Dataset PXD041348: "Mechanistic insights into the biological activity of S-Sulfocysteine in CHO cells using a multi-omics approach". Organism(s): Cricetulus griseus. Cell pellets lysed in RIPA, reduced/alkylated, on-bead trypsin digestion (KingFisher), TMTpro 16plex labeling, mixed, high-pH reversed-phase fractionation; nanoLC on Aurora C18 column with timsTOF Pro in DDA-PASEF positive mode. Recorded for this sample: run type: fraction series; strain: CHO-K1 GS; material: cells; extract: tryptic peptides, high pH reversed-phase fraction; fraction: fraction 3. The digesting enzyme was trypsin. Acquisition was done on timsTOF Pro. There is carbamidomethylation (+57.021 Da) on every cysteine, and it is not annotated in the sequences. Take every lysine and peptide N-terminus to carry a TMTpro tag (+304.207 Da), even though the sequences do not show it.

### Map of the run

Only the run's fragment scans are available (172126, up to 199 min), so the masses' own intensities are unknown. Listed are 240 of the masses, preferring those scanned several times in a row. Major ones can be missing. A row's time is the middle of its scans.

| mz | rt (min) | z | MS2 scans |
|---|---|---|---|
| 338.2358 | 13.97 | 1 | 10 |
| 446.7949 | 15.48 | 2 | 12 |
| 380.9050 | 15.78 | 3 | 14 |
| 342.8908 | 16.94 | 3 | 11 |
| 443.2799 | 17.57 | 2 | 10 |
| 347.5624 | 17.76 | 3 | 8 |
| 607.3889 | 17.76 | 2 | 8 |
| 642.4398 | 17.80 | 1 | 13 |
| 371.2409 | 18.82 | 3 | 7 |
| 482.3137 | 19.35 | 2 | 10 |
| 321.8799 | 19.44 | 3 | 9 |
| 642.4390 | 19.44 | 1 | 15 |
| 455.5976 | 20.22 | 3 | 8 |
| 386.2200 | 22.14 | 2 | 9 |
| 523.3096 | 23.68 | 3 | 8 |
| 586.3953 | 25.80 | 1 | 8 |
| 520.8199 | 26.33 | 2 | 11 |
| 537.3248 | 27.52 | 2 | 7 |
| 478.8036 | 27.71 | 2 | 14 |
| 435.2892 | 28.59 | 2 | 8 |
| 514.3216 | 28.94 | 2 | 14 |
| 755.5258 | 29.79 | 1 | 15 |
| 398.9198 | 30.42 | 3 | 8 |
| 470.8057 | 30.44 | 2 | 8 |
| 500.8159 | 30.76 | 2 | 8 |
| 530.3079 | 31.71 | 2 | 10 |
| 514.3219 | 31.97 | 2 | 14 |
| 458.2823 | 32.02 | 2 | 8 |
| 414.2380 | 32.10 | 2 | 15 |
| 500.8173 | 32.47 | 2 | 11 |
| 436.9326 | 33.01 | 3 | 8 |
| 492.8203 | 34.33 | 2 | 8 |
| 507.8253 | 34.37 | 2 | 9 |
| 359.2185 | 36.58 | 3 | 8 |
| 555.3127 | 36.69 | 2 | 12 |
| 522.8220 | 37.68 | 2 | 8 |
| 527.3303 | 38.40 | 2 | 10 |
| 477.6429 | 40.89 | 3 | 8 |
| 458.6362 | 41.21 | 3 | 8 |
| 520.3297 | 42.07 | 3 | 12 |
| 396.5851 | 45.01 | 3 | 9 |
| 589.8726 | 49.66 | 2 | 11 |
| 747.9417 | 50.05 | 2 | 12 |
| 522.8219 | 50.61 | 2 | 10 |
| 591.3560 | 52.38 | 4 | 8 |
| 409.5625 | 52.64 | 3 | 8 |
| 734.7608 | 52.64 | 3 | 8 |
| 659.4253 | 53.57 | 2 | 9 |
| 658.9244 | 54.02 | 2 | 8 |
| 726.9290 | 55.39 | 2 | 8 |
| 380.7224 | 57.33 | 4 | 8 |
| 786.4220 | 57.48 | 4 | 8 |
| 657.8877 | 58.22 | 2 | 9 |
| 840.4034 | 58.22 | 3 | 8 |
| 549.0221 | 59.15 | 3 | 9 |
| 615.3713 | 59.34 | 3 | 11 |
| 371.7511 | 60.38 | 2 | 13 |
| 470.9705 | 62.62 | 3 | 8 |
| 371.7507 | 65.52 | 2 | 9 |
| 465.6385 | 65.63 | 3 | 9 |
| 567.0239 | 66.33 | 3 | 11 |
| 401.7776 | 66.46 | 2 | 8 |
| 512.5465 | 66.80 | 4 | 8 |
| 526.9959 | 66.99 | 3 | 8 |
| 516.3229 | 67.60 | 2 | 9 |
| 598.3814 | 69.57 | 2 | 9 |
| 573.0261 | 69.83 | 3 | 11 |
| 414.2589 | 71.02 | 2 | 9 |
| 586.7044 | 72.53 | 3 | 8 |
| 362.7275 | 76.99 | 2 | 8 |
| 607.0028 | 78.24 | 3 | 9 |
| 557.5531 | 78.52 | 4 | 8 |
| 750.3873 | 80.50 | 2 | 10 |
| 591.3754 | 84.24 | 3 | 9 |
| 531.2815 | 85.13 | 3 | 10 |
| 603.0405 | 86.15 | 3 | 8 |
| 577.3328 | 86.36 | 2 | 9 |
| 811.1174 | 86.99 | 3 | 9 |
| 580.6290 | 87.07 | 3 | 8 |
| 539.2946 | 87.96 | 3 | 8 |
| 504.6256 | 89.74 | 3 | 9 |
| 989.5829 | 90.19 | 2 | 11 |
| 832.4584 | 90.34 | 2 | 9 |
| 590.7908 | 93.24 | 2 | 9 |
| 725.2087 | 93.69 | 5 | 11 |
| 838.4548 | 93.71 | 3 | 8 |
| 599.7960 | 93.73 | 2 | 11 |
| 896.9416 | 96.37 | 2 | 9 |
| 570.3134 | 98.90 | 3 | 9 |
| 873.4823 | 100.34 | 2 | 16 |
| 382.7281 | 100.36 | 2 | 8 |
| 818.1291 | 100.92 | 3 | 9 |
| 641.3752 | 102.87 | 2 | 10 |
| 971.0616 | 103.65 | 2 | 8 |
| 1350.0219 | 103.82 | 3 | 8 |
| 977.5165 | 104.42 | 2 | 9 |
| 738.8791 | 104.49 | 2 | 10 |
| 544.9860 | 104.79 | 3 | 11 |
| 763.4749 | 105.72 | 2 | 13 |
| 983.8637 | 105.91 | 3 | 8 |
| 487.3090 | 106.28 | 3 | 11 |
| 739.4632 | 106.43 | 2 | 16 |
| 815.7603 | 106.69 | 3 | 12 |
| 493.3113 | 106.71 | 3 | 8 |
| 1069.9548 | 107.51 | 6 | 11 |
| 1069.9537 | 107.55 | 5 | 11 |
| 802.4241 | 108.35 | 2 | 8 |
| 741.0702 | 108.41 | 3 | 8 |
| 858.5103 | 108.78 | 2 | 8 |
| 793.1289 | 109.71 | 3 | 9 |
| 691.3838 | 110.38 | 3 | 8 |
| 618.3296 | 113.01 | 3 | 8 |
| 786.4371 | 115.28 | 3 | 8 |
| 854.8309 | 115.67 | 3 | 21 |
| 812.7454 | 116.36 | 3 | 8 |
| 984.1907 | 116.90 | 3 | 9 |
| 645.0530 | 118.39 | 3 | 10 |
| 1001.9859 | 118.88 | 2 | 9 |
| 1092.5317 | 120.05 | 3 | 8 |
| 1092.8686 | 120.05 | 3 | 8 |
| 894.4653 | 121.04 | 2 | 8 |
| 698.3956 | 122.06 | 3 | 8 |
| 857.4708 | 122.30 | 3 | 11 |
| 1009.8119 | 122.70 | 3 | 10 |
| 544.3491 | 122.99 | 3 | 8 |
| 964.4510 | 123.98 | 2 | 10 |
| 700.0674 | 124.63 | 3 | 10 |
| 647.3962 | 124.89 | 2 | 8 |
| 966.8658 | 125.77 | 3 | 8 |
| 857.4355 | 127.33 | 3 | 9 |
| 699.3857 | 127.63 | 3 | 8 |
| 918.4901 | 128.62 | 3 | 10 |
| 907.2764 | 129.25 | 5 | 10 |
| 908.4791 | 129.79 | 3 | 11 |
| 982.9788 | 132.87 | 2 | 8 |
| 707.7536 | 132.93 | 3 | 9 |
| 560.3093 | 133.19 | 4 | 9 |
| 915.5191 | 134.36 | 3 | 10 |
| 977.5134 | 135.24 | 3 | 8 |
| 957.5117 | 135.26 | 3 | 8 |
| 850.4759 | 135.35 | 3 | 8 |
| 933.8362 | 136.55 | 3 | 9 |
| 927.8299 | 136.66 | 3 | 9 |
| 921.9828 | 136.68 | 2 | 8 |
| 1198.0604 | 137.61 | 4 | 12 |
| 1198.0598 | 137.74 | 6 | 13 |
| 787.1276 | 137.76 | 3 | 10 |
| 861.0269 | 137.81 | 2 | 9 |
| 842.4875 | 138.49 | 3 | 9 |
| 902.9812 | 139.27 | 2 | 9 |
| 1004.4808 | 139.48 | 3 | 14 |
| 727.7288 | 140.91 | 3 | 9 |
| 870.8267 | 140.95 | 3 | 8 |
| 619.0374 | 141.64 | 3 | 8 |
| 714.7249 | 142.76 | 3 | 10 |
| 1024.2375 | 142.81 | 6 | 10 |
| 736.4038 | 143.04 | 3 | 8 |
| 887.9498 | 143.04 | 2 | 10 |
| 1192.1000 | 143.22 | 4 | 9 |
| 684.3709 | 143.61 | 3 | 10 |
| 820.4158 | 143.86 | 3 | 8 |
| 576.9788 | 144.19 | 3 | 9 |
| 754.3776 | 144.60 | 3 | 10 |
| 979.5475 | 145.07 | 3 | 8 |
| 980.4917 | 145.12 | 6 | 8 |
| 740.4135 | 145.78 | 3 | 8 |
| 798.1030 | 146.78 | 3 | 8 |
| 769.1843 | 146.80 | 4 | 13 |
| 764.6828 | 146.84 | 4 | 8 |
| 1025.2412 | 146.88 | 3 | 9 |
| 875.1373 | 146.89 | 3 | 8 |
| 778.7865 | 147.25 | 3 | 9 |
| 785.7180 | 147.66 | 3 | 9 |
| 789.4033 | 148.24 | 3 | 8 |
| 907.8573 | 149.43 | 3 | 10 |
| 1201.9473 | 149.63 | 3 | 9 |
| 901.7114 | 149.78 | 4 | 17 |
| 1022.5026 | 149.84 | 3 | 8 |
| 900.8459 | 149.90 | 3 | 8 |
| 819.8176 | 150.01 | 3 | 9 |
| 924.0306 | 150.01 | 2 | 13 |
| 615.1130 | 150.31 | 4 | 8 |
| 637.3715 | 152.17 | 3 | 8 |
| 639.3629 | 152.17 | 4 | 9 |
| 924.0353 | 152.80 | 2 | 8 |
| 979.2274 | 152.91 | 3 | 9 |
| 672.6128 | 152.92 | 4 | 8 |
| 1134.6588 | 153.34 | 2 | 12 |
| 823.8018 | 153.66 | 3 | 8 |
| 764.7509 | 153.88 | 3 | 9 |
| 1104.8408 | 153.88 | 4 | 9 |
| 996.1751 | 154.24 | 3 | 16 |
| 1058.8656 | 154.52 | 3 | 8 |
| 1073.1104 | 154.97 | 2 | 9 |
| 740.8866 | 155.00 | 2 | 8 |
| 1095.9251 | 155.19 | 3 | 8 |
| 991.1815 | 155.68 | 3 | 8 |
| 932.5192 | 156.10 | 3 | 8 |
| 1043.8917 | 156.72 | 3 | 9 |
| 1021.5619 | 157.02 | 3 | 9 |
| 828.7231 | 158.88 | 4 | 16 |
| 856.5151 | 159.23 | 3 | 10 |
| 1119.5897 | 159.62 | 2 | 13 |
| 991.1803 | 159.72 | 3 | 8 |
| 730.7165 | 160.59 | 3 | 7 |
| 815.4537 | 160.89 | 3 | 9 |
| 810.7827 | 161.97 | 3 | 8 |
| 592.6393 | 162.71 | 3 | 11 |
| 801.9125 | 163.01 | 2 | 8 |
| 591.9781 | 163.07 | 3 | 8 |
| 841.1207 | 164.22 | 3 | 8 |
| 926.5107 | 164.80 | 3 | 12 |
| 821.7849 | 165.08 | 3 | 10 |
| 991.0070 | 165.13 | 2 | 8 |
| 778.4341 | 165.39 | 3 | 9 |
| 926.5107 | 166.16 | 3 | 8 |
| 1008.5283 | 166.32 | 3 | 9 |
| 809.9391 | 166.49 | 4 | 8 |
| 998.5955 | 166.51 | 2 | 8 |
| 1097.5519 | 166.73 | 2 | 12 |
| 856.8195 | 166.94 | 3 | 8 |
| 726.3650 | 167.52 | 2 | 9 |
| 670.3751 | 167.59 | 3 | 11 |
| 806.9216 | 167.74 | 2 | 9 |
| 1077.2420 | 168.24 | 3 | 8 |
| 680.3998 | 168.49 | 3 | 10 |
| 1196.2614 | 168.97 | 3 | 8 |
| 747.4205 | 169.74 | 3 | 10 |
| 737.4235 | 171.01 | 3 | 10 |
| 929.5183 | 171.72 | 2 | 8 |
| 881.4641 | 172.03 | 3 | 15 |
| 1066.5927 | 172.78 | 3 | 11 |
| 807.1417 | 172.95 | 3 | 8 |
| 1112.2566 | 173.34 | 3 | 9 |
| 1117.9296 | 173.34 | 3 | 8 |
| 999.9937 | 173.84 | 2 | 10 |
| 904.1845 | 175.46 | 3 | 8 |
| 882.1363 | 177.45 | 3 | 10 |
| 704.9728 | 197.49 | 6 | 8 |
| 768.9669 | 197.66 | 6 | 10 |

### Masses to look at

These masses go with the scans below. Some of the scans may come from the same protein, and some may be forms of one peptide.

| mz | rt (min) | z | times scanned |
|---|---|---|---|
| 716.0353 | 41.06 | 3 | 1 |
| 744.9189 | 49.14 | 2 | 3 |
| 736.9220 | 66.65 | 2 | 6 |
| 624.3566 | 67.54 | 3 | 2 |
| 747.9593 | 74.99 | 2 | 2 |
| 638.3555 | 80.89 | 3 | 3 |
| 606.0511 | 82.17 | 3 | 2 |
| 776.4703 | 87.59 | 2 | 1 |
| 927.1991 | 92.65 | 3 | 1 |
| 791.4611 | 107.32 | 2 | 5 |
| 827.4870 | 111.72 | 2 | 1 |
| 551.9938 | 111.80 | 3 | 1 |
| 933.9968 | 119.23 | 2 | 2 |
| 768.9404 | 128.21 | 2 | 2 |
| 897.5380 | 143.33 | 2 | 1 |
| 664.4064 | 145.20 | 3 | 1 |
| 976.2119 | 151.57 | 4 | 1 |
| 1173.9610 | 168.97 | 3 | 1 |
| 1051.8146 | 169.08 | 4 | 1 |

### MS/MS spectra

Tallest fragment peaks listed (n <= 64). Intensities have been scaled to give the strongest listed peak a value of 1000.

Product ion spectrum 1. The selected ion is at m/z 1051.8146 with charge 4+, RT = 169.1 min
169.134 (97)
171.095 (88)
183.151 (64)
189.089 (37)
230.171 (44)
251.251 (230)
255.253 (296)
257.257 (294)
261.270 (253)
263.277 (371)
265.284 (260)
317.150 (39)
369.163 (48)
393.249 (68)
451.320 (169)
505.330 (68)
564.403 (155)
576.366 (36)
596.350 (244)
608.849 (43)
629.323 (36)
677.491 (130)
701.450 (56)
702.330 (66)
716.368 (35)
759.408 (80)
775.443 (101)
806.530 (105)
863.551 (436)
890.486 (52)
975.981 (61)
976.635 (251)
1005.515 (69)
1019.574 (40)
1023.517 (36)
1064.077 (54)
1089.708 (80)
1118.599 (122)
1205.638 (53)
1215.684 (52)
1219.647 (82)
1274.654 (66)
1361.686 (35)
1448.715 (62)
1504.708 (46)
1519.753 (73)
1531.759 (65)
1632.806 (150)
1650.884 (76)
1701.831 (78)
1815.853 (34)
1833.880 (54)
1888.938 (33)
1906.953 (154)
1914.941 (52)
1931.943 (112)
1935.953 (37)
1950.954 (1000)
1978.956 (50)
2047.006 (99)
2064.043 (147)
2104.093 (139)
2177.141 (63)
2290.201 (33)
Interpreted peaks: 596.350: y5, 759.408: y6, 1019.574: y8, 1215.684: y10, 1064.077: y19^2, 505.330: b2, 701.450: b4, 1205.638: b9, 1274.654: b10-18, 1361.686: b11-18, 1448.715: b12-18, 1519.753: b13-18
Rank 1: TVPVSSNDTSSSALQEAVPLTSSTDPLPVFLYPPVQR - 90%
Likely also present: VATAQDDITGDGTTSNVLIIGELLK (3+), giving 451.320: y1, 564.403: y2, 576.366: b3, 677.491: y3, 806.530: y4, 863.551: y5, 890.486: b6, 976.635: y6, 1005.515: b7, 1118.599: b8, 1219.647: b9, 1950.954: b17, 2064.043: b18, 2290.201: b20

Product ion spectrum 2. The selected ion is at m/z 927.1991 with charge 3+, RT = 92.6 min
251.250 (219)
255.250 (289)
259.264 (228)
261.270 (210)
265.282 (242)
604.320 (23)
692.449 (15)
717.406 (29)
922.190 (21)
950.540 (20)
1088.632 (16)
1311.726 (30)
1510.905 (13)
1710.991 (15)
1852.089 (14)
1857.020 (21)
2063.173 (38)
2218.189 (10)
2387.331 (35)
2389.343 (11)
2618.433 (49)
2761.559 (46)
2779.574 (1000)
Interpreted peaks: 692.449: y3, 950.540: y5, 1510.905: y7, 1852.089: y11, 2063.173: y13, 1088.632: y14^2, 604.320: b3, 717.406: b4, 2779.574: parent
Rank 1: SPDLPNAAQAQKEEQLK - 90%

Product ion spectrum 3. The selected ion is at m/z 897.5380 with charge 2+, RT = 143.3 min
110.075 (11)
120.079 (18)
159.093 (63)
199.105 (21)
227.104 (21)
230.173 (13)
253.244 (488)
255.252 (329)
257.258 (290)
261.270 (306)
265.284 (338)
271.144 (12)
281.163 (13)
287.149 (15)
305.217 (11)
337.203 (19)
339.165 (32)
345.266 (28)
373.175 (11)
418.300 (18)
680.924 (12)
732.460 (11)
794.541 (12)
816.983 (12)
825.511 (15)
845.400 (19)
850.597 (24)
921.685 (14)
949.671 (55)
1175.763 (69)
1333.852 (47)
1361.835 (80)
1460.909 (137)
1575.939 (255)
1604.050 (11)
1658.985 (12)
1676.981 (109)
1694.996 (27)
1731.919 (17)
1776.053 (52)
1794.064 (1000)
Interpreted peaks: 845.400: y7, 418.300: b1, 850.597: b2, 949.671: b3, 1175.763: b5, 1361.835: b6, 1460.909: b7, 1575.939: b8, 1676.981: b9, 1658.985: b9-18, 921.685: a3, 1333.852: a6, 1794.064: parent, 159.093: W immonium
Rank 1: LKVPEWVDTV - 99%

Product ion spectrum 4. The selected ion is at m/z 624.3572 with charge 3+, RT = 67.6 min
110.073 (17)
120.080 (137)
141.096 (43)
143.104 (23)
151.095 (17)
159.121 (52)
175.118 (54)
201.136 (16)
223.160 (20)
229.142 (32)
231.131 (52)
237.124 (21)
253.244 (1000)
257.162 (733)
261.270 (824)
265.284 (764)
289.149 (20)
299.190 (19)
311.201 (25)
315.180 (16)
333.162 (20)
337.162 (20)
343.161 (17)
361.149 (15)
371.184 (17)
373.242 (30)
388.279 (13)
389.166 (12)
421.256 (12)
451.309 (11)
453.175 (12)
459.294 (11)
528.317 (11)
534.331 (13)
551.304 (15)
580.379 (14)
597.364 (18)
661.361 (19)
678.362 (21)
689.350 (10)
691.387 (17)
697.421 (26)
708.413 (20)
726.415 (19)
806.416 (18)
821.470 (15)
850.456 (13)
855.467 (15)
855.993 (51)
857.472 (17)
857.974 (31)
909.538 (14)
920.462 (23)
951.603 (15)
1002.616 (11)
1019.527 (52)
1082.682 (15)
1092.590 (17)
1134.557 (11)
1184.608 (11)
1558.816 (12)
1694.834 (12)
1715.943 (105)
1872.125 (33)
Interpreted peaks: 175.118: y1, 421.256: y3, 678.362: y5, 806.416: y6, 920.462: y7, 1019.527: y8, 1134.557: y9, 951.603: b3, 597.364: b5^2, 257.162: y2-17, 120.080: F immonium
Rank 1: KDVNQQEFVR - 99%

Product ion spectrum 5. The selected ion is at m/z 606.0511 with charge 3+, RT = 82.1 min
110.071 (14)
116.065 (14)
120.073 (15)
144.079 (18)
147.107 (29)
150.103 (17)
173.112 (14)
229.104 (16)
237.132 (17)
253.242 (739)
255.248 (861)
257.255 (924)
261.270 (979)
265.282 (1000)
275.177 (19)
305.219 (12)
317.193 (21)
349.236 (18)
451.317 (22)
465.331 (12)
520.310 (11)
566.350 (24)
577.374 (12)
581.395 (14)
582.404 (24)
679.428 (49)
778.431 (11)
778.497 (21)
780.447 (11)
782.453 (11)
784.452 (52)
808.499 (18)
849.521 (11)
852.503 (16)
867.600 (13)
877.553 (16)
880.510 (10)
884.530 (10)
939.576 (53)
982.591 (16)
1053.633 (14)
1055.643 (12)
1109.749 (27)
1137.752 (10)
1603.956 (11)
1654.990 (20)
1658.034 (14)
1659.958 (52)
Interpreted peaks: 451.317: y1, 566.350: y2, 679.428: y3, 778.497: y4, 877.553: y5, 939.576: b3
Rank 1: KSDVVLDK - 90%

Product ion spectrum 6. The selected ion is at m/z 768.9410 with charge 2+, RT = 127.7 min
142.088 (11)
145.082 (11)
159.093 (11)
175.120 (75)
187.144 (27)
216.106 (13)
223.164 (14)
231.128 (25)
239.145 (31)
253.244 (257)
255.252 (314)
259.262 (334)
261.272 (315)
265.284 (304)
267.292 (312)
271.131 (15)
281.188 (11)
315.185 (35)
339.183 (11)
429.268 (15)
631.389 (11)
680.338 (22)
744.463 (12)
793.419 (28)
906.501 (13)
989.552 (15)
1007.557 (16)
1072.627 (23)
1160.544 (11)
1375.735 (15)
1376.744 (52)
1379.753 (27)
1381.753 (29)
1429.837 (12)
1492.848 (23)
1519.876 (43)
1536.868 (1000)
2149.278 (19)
Interpreted peaks: 175.120: y1, 631.389: y5, 744.463: y6, 429.268: y7^2, 1072.627: y9, 680.338: b3, 793.419: b4, 906.501: b5, 1007.557: b6, 989.552: b6-18, 1536.868: parent
Rank 1: CNTLITLIER - 90%

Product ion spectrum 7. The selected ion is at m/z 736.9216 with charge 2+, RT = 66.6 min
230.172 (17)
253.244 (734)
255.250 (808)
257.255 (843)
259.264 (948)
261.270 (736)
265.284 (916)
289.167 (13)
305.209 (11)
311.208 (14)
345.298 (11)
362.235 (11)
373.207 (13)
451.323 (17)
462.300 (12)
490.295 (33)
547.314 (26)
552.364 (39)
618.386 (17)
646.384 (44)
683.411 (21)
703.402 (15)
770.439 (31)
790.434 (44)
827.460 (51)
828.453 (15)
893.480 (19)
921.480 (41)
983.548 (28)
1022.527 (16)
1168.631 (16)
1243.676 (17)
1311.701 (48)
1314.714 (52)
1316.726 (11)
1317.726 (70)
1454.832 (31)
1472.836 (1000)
Interpreted peaks: 451.323: y1, 552.364: y2, 683.411: y3, 770.439: y4, 827.460: y5, 983.548: y7, 362.235: b1, 490.295: b3, 547.314: b4, 646.384: b5, 703.402: b6, 790.434: b7, 921.480: b8, 1022.527: b9, 462.300: a3, 618.386: a5, 893.480: a8, 1472.836: parent
Rank 1: GGAGVGSMTK - 90%

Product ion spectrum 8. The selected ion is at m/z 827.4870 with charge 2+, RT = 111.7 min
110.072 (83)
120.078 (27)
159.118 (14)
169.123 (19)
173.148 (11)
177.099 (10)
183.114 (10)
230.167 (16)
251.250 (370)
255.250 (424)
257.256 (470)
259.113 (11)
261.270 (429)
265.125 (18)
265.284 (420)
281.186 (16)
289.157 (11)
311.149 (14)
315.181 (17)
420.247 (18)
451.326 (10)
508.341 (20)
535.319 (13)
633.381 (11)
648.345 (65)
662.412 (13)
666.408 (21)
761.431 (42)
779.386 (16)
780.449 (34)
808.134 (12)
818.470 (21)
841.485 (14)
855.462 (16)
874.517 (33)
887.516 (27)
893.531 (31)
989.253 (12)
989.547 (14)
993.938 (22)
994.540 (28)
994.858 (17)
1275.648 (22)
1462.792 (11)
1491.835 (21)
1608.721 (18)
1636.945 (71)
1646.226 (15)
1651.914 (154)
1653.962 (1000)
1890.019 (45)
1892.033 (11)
Interpreted peaks: 451.326: y1, 508.341: y2, 666.408: y4, 780.449: y5, 893.531: y6, 420.247: b1, 648.345: b3, 761.431: b4, 874.517: b5, 818.470: parent-18^2, 1653.962: parent
Rank 1: DIDILNSAGK - 90%

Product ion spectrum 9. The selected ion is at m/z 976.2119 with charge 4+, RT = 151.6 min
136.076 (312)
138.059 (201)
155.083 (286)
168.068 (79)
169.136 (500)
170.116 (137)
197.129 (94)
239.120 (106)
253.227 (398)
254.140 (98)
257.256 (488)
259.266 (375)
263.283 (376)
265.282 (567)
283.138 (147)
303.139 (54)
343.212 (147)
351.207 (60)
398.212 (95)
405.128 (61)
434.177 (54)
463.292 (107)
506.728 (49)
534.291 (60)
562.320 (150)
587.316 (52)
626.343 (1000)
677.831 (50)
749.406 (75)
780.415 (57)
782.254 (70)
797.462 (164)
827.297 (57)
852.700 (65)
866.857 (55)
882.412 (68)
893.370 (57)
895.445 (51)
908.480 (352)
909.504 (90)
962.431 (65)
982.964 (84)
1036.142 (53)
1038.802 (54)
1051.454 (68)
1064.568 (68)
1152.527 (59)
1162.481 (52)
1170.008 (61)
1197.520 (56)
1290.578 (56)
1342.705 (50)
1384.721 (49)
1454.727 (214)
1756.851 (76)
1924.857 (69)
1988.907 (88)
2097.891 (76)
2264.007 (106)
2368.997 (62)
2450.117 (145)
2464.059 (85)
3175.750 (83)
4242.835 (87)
Interpreted peaks: no ion series assigned
Rank 1: unidentified

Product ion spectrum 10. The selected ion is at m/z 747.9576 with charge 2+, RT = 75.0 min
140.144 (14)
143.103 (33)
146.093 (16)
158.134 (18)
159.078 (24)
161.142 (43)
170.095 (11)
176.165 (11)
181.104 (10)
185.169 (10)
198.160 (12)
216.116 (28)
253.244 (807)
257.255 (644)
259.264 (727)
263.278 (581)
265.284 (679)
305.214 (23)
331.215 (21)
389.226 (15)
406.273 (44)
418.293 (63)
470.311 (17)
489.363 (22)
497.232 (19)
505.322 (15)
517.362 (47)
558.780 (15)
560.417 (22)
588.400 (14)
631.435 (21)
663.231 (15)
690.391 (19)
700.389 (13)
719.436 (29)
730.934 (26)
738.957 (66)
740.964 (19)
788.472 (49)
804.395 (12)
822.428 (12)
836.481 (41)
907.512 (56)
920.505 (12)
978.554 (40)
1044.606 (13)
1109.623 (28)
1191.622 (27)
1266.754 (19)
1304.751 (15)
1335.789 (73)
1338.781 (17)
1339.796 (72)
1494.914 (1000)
Interpreted peaks: 836.481: y4, 907.512: y5, 978.554: y6, 418.293: b1, 517.362: b2, 588.400: b3, 788.472: b5, 1044.606: b7, 489.363: a2, 560.417: a3, 738.957: parent-18^2, 1494.914: parent, 305.214: whole tag
Rank 1: LVAAEQQK - 90%

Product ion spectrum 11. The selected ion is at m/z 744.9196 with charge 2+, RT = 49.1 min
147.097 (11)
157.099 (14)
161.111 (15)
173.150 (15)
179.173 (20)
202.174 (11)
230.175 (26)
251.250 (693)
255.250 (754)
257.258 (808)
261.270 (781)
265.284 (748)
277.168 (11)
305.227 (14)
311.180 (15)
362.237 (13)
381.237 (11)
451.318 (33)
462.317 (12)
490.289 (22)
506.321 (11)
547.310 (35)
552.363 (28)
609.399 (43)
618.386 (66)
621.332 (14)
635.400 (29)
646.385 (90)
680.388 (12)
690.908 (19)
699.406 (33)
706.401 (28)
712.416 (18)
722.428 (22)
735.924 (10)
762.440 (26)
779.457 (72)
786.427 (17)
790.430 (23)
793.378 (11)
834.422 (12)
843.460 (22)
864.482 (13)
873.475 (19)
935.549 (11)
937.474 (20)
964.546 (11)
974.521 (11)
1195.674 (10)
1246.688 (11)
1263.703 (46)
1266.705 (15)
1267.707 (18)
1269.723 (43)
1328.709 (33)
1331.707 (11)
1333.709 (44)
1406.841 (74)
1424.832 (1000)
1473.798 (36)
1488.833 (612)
Relative to scan 7, the neutral mass is about 16.00 Da heavier. Recurring here: that scan's b1, b3, b4, b5, b7, y1 and y2. Shifted by that mass: that scan's b8 to 937.474, y3 to 699.406, y4 to 786.427, y5 to 843.460.
Interpreted peaks: 451.318: y1, 552.363: y2, 699.406: y3, 786.427: y4, 843.460: y5, 362.237: b1, 490.289: b3, 547.310: b4, 646.385: b5, 790.430: b7, 937.474: b8, 635.400: y3-64, 779.457: y5-64, 935.549: y7-64, 873.475: b8-64, 974.521: b9-64, 618.386: a5, 762.440: a7, 735.924: parent-18^2, 1488.833: parent
Rank 1: GGAGVGSM(+15.99)TK - 90%

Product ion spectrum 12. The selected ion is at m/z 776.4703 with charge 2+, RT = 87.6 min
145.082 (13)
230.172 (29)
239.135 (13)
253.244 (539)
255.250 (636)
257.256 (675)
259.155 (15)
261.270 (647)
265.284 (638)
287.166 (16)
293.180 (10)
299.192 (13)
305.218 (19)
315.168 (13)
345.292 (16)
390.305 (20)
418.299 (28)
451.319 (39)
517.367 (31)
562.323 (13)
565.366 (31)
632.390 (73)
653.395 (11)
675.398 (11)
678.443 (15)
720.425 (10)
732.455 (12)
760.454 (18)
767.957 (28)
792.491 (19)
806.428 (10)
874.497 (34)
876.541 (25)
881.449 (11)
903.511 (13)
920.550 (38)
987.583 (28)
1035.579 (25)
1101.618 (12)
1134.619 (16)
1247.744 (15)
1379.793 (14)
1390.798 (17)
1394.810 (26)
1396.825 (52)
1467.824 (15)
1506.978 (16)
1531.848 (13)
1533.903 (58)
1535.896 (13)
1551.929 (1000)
Interpreted peaks: 451.319: y1, 565.366: y2, 678.443: y3, 792.491: y4, 920.550: y5, 1035.579: y6, 418.299: b1, 517.367: b2, 632.390: b3, 760.454: b4, 874.497: b5, 987.583: b6, 1101.618: b7, 903.511: y5-17, 390.305: a1, 732.455: a4, 767.957: parent-17^2, 1551.929: parent
Rank 1: LVDQNLNK - 90%

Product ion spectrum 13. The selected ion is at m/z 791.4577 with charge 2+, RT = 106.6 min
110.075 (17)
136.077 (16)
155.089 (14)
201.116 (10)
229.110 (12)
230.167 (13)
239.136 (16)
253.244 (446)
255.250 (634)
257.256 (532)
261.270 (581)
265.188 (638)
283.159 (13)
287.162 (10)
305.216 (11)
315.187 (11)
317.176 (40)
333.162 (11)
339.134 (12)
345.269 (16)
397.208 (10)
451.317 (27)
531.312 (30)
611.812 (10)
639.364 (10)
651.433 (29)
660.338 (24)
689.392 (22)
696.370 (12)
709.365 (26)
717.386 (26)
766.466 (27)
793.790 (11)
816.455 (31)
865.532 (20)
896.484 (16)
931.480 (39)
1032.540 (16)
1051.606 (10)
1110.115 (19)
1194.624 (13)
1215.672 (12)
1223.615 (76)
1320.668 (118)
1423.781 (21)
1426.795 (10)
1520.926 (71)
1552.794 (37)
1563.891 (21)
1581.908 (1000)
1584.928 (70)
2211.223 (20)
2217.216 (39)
Interpreted peaks: 451.317: y1, 651.433: y3, 766.466: y4, 865.532: y5, 1051.606: y6, 531.312: b2, 717.386: b3, 816.455: b4, 931.480: b5, 1032.540: b6, 689.392: a3, 1581.908: parent, 305.216: whole tag
Rank 1: PEWVDTVK - 85%

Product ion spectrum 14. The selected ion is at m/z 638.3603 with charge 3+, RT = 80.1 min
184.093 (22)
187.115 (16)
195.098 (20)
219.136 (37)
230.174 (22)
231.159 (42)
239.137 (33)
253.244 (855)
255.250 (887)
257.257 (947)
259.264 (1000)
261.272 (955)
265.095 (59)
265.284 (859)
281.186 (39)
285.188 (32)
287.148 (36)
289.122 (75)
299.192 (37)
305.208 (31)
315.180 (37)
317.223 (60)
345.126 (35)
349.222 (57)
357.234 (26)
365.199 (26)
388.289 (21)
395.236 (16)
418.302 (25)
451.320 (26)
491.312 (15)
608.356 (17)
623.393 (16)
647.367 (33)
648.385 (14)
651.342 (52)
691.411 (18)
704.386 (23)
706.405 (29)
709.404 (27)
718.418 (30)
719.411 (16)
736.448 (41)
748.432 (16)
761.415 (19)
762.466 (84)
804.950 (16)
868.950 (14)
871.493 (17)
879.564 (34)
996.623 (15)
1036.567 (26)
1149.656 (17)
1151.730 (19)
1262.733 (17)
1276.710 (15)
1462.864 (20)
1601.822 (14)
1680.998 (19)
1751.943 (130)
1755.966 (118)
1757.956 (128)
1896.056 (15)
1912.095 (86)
Interpreted peaks: 1036.567: y6, 1149.656: y7, 1262.733: y8, 761.415: y10^2, 491.312: b2, 651.342: b3
Rank 1: SVCLIGDKEQR - 90%

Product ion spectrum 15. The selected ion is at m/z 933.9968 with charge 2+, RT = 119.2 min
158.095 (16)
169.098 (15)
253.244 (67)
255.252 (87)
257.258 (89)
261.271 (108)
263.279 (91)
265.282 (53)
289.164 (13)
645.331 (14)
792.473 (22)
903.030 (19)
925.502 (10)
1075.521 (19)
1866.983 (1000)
Interpreted peaks: 289.164: y3, 645.331: y6, 1075.521: y10, 792.473: b5, 158.095: y1-17, 925.502: parent-17^2, 1866.983: parent
Rank 1: VTSSIPAFDLQDGGR - 60%

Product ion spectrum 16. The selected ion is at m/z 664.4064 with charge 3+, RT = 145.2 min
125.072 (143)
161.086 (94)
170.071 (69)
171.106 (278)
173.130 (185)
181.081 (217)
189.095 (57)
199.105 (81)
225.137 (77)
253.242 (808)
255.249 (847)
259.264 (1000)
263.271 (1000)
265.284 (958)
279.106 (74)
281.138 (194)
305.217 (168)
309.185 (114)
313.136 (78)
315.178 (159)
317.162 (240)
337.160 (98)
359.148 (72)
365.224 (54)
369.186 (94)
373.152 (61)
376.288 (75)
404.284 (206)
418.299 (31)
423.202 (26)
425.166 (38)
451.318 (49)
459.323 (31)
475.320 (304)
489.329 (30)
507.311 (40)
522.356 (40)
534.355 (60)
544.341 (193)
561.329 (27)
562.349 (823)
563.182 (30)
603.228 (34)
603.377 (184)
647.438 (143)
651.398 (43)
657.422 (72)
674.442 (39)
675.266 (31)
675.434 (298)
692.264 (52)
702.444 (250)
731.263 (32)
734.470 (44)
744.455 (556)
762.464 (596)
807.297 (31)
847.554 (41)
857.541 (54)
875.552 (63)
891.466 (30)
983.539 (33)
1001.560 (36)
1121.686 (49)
Interpreted peaks: 451.318: y1, 522.356: y2, 651.398: y3, 418.299: b1, 489.329: b2, 603.377: b3, 702.444: b4, 1001.560: b7, 983.539: b7-18
Rank 1: LANVPDSILLEAK - 90%

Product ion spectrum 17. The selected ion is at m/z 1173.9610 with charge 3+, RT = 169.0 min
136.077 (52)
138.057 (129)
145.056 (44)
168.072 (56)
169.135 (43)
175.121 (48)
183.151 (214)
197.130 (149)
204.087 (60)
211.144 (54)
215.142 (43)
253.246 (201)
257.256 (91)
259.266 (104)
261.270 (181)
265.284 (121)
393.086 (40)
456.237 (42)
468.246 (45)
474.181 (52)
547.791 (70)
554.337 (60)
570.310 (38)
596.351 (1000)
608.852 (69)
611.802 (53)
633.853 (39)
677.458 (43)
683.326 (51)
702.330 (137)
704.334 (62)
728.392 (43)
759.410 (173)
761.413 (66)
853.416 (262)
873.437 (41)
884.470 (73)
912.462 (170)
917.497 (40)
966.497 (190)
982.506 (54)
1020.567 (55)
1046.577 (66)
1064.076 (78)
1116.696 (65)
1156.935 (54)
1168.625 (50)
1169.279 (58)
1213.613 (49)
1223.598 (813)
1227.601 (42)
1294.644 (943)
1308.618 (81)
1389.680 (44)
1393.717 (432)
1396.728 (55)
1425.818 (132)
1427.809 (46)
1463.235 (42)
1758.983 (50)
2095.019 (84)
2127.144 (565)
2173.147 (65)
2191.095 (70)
Compared with scan 1, this peptide measures about 684.37 Da lighter. The peaks in common include scan 1's y5, y6 and y19^2.
Interpreted peaks: 175.121: y1, 596.351: y5, 759.410: y6, 1425.818: y12, 2127.144: y19, 1064.076: y19^2, 853.416: b6, 966.497: b7, 1223.598: b9, 1294.644: b10, 1393.717: b11, 2095.019: b18, 211.144: int(PL), 136.077: Y immonium
Rank 1: DTSSSALQEAVPLTSSTDPLPVFLYPPVQR - 90%

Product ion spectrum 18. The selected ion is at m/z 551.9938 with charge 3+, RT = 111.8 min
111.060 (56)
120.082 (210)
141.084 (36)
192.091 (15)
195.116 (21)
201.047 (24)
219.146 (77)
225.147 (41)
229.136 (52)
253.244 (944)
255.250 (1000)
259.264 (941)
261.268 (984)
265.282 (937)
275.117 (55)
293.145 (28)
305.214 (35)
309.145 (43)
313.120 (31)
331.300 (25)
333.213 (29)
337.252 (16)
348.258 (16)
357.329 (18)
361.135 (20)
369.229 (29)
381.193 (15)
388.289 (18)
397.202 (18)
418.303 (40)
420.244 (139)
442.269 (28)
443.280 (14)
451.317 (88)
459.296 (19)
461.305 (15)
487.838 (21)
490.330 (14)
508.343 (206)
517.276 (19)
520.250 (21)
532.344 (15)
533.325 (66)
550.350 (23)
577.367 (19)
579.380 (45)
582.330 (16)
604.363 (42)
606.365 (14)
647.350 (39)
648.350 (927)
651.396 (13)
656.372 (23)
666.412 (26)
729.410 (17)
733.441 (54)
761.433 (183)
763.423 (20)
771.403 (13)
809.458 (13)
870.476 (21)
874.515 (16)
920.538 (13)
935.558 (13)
The same neutral mass as scan 8, at another charge and at about the same time. Shared peaks include that scan's b1, b3, b4, b5, y1, y2 and y4.
Interpreted peaks: 451.317: y1, 508.343: y2, 579.380: y3, 666.412: y4, 420.244: b1, 533.325: b2, 648.350: b3, 761.433: b4, 874.515: b5, 490.330: y2-18, 763.423: y5-17, 733.441: a4, 305.214: whole tag
Rank 1: DIDILNSAGK - 99%

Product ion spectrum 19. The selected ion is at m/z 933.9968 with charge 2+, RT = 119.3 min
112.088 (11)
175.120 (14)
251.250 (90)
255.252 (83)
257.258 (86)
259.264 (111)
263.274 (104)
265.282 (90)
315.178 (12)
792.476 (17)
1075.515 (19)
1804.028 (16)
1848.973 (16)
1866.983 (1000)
Interpreted peaks: 175.120: y1, 1075.515: y10, 792.476: b5, 1866.983: parent, 112.088: R-17 immonium
Rank 1: VTSSIPAFDLQDGGR - 60%

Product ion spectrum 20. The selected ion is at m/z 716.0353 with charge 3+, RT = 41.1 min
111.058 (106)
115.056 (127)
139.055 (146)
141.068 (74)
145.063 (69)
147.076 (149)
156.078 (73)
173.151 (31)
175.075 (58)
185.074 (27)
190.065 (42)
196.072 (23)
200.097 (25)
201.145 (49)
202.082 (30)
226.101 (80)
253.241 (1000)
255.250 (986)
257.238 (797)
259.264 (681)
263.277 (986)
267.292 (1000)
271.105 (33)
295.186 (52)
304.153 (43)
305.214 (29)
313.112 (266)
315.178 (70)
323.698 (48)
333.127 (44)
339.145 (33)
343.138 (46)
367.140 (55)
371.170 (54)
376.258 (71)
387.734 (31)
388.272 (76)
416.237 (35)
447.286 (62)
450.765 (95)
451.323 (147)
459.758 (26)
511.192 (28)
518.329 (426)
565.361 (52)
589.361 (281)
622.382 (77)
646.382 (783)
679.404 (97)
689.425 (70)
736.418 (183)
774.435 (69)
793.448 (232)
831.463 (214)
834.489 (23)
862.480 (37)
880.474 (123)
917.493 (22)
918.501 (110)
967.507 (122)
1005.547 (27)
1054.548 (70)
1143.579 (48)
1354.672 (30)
Interpreted peaks: 451.323: y1, 565.361: y2, 622.382: y3, 679.404: y4, 736.418: y5, 793.448: y6, 880.474: y7, 967.507: y8, 1054.548: y9, 376.258: b1, 447.286: b2, 518.329: b3, 589.361: b4, 646.382: b5, 774.435: b7, 831.463: b8, 918.501: b9, 1005.547: b10, 862.480: y7-18, 1354.672: y13-18, 202.082: int(GGS), 305.214: whole tag
Rank 1: AAAAGAGGSSSSSSGGGGNK - 99%

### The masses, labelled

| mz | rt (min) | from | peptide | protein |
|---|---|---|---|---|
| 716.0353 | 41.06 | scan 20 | AAAAGAGGSSSSSSGGGGNK | Smarca5 |
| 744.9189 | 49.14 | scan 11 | GGAGVGSM(+15.99)TK | Small ribosomal subunit protein eS19 (A0A061HVT8) |
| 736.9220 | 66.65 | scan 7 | GGAGVGSMTK | Small ribosomal subunit protein eS19 (A0A061HVT8) |
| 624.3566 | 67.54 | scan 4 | KDVNQQEFVR | Small ribosomal subunit protein eS19 (A0A061HVT8) |
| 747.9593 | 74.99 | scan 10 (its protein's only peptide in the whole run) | LVAAEQQK | Mitochondrial import inner membrane translocase subunit (A0A8C2LSX5) (rests on one peptide) |
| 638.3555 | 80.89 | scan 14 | SVCLIGDKEQR | Smarca5 |
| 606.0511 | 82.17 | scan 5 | KSDVVLDK | Putative UPF0235 protein C15orf40 like protein (A0A061IC18) |
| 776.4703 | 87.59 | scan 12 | LVDQNLNK | Smarca5 |
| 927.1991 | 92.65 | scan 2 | SPDLPNAAQAQKEEQLK | Smarca5 |
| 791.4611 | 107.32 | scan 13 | PEWVDTVK | Small ribosomal subunit protein eS19 (A0A061HVT8) |
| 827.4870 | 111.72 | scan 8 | DIDILNSAGK | Smarca5 |
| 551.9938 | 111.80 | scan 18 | DIDILNSAGK | Smarca5 |
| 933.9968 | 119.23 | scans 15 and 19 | VTSSIPAFDLQDGGR (uncertain) | Pogz, if the peptide is right |
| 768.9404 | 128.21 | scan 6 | CNTLITLIER | Smarca5 |
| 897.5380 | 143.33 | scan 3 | LKVPEWVDTV | Small ribosomal subunit protein eS19 (A0A061HVT8) |
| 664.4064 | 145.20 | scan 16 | LANVPDSILLEAK | Pogz |
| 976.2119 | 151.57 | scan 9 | unknown | - |
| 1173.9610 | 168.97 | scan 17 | DTSSSALQEAVPLTSSTDPLPVFLYPPVQR | Pogz |
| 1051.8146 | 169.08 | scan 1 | TVPVSSNDTSSSALQEAVPLTSSTDPLPVFLYPPVQR | Pogz |

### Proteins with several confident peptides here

- Scans 1, 16 and 17: 3 peptides of Pogo transposable element with ZNF domain (Pogz, G3H306). These scans cover residues 696-732 and 1181-1193 of its 1411 residues. Scans 15 and 19 may belong here too.
- Scans 2, 6, 8, 12, 14, 18 and 20: 6 peptides of SWI/SNF-related matrix-associated actin-dependent regulator of chromatin subfamily A member 5 isoform X2 (Smarca5, A0A9J7JHL2). These scans cover residues 22-41, 265-275, 439-448, 645-652, 811-827 and 1009-1018 of its 1060 residues.
- Scans 3, 4, 7, 11 and 13: 4 peptides of Small ribosomal subunit protein eS19 (LOC113830751, A0A061HVT8). These scans cover residues 7-16, 28-38 and 68-77 of its 145 residues.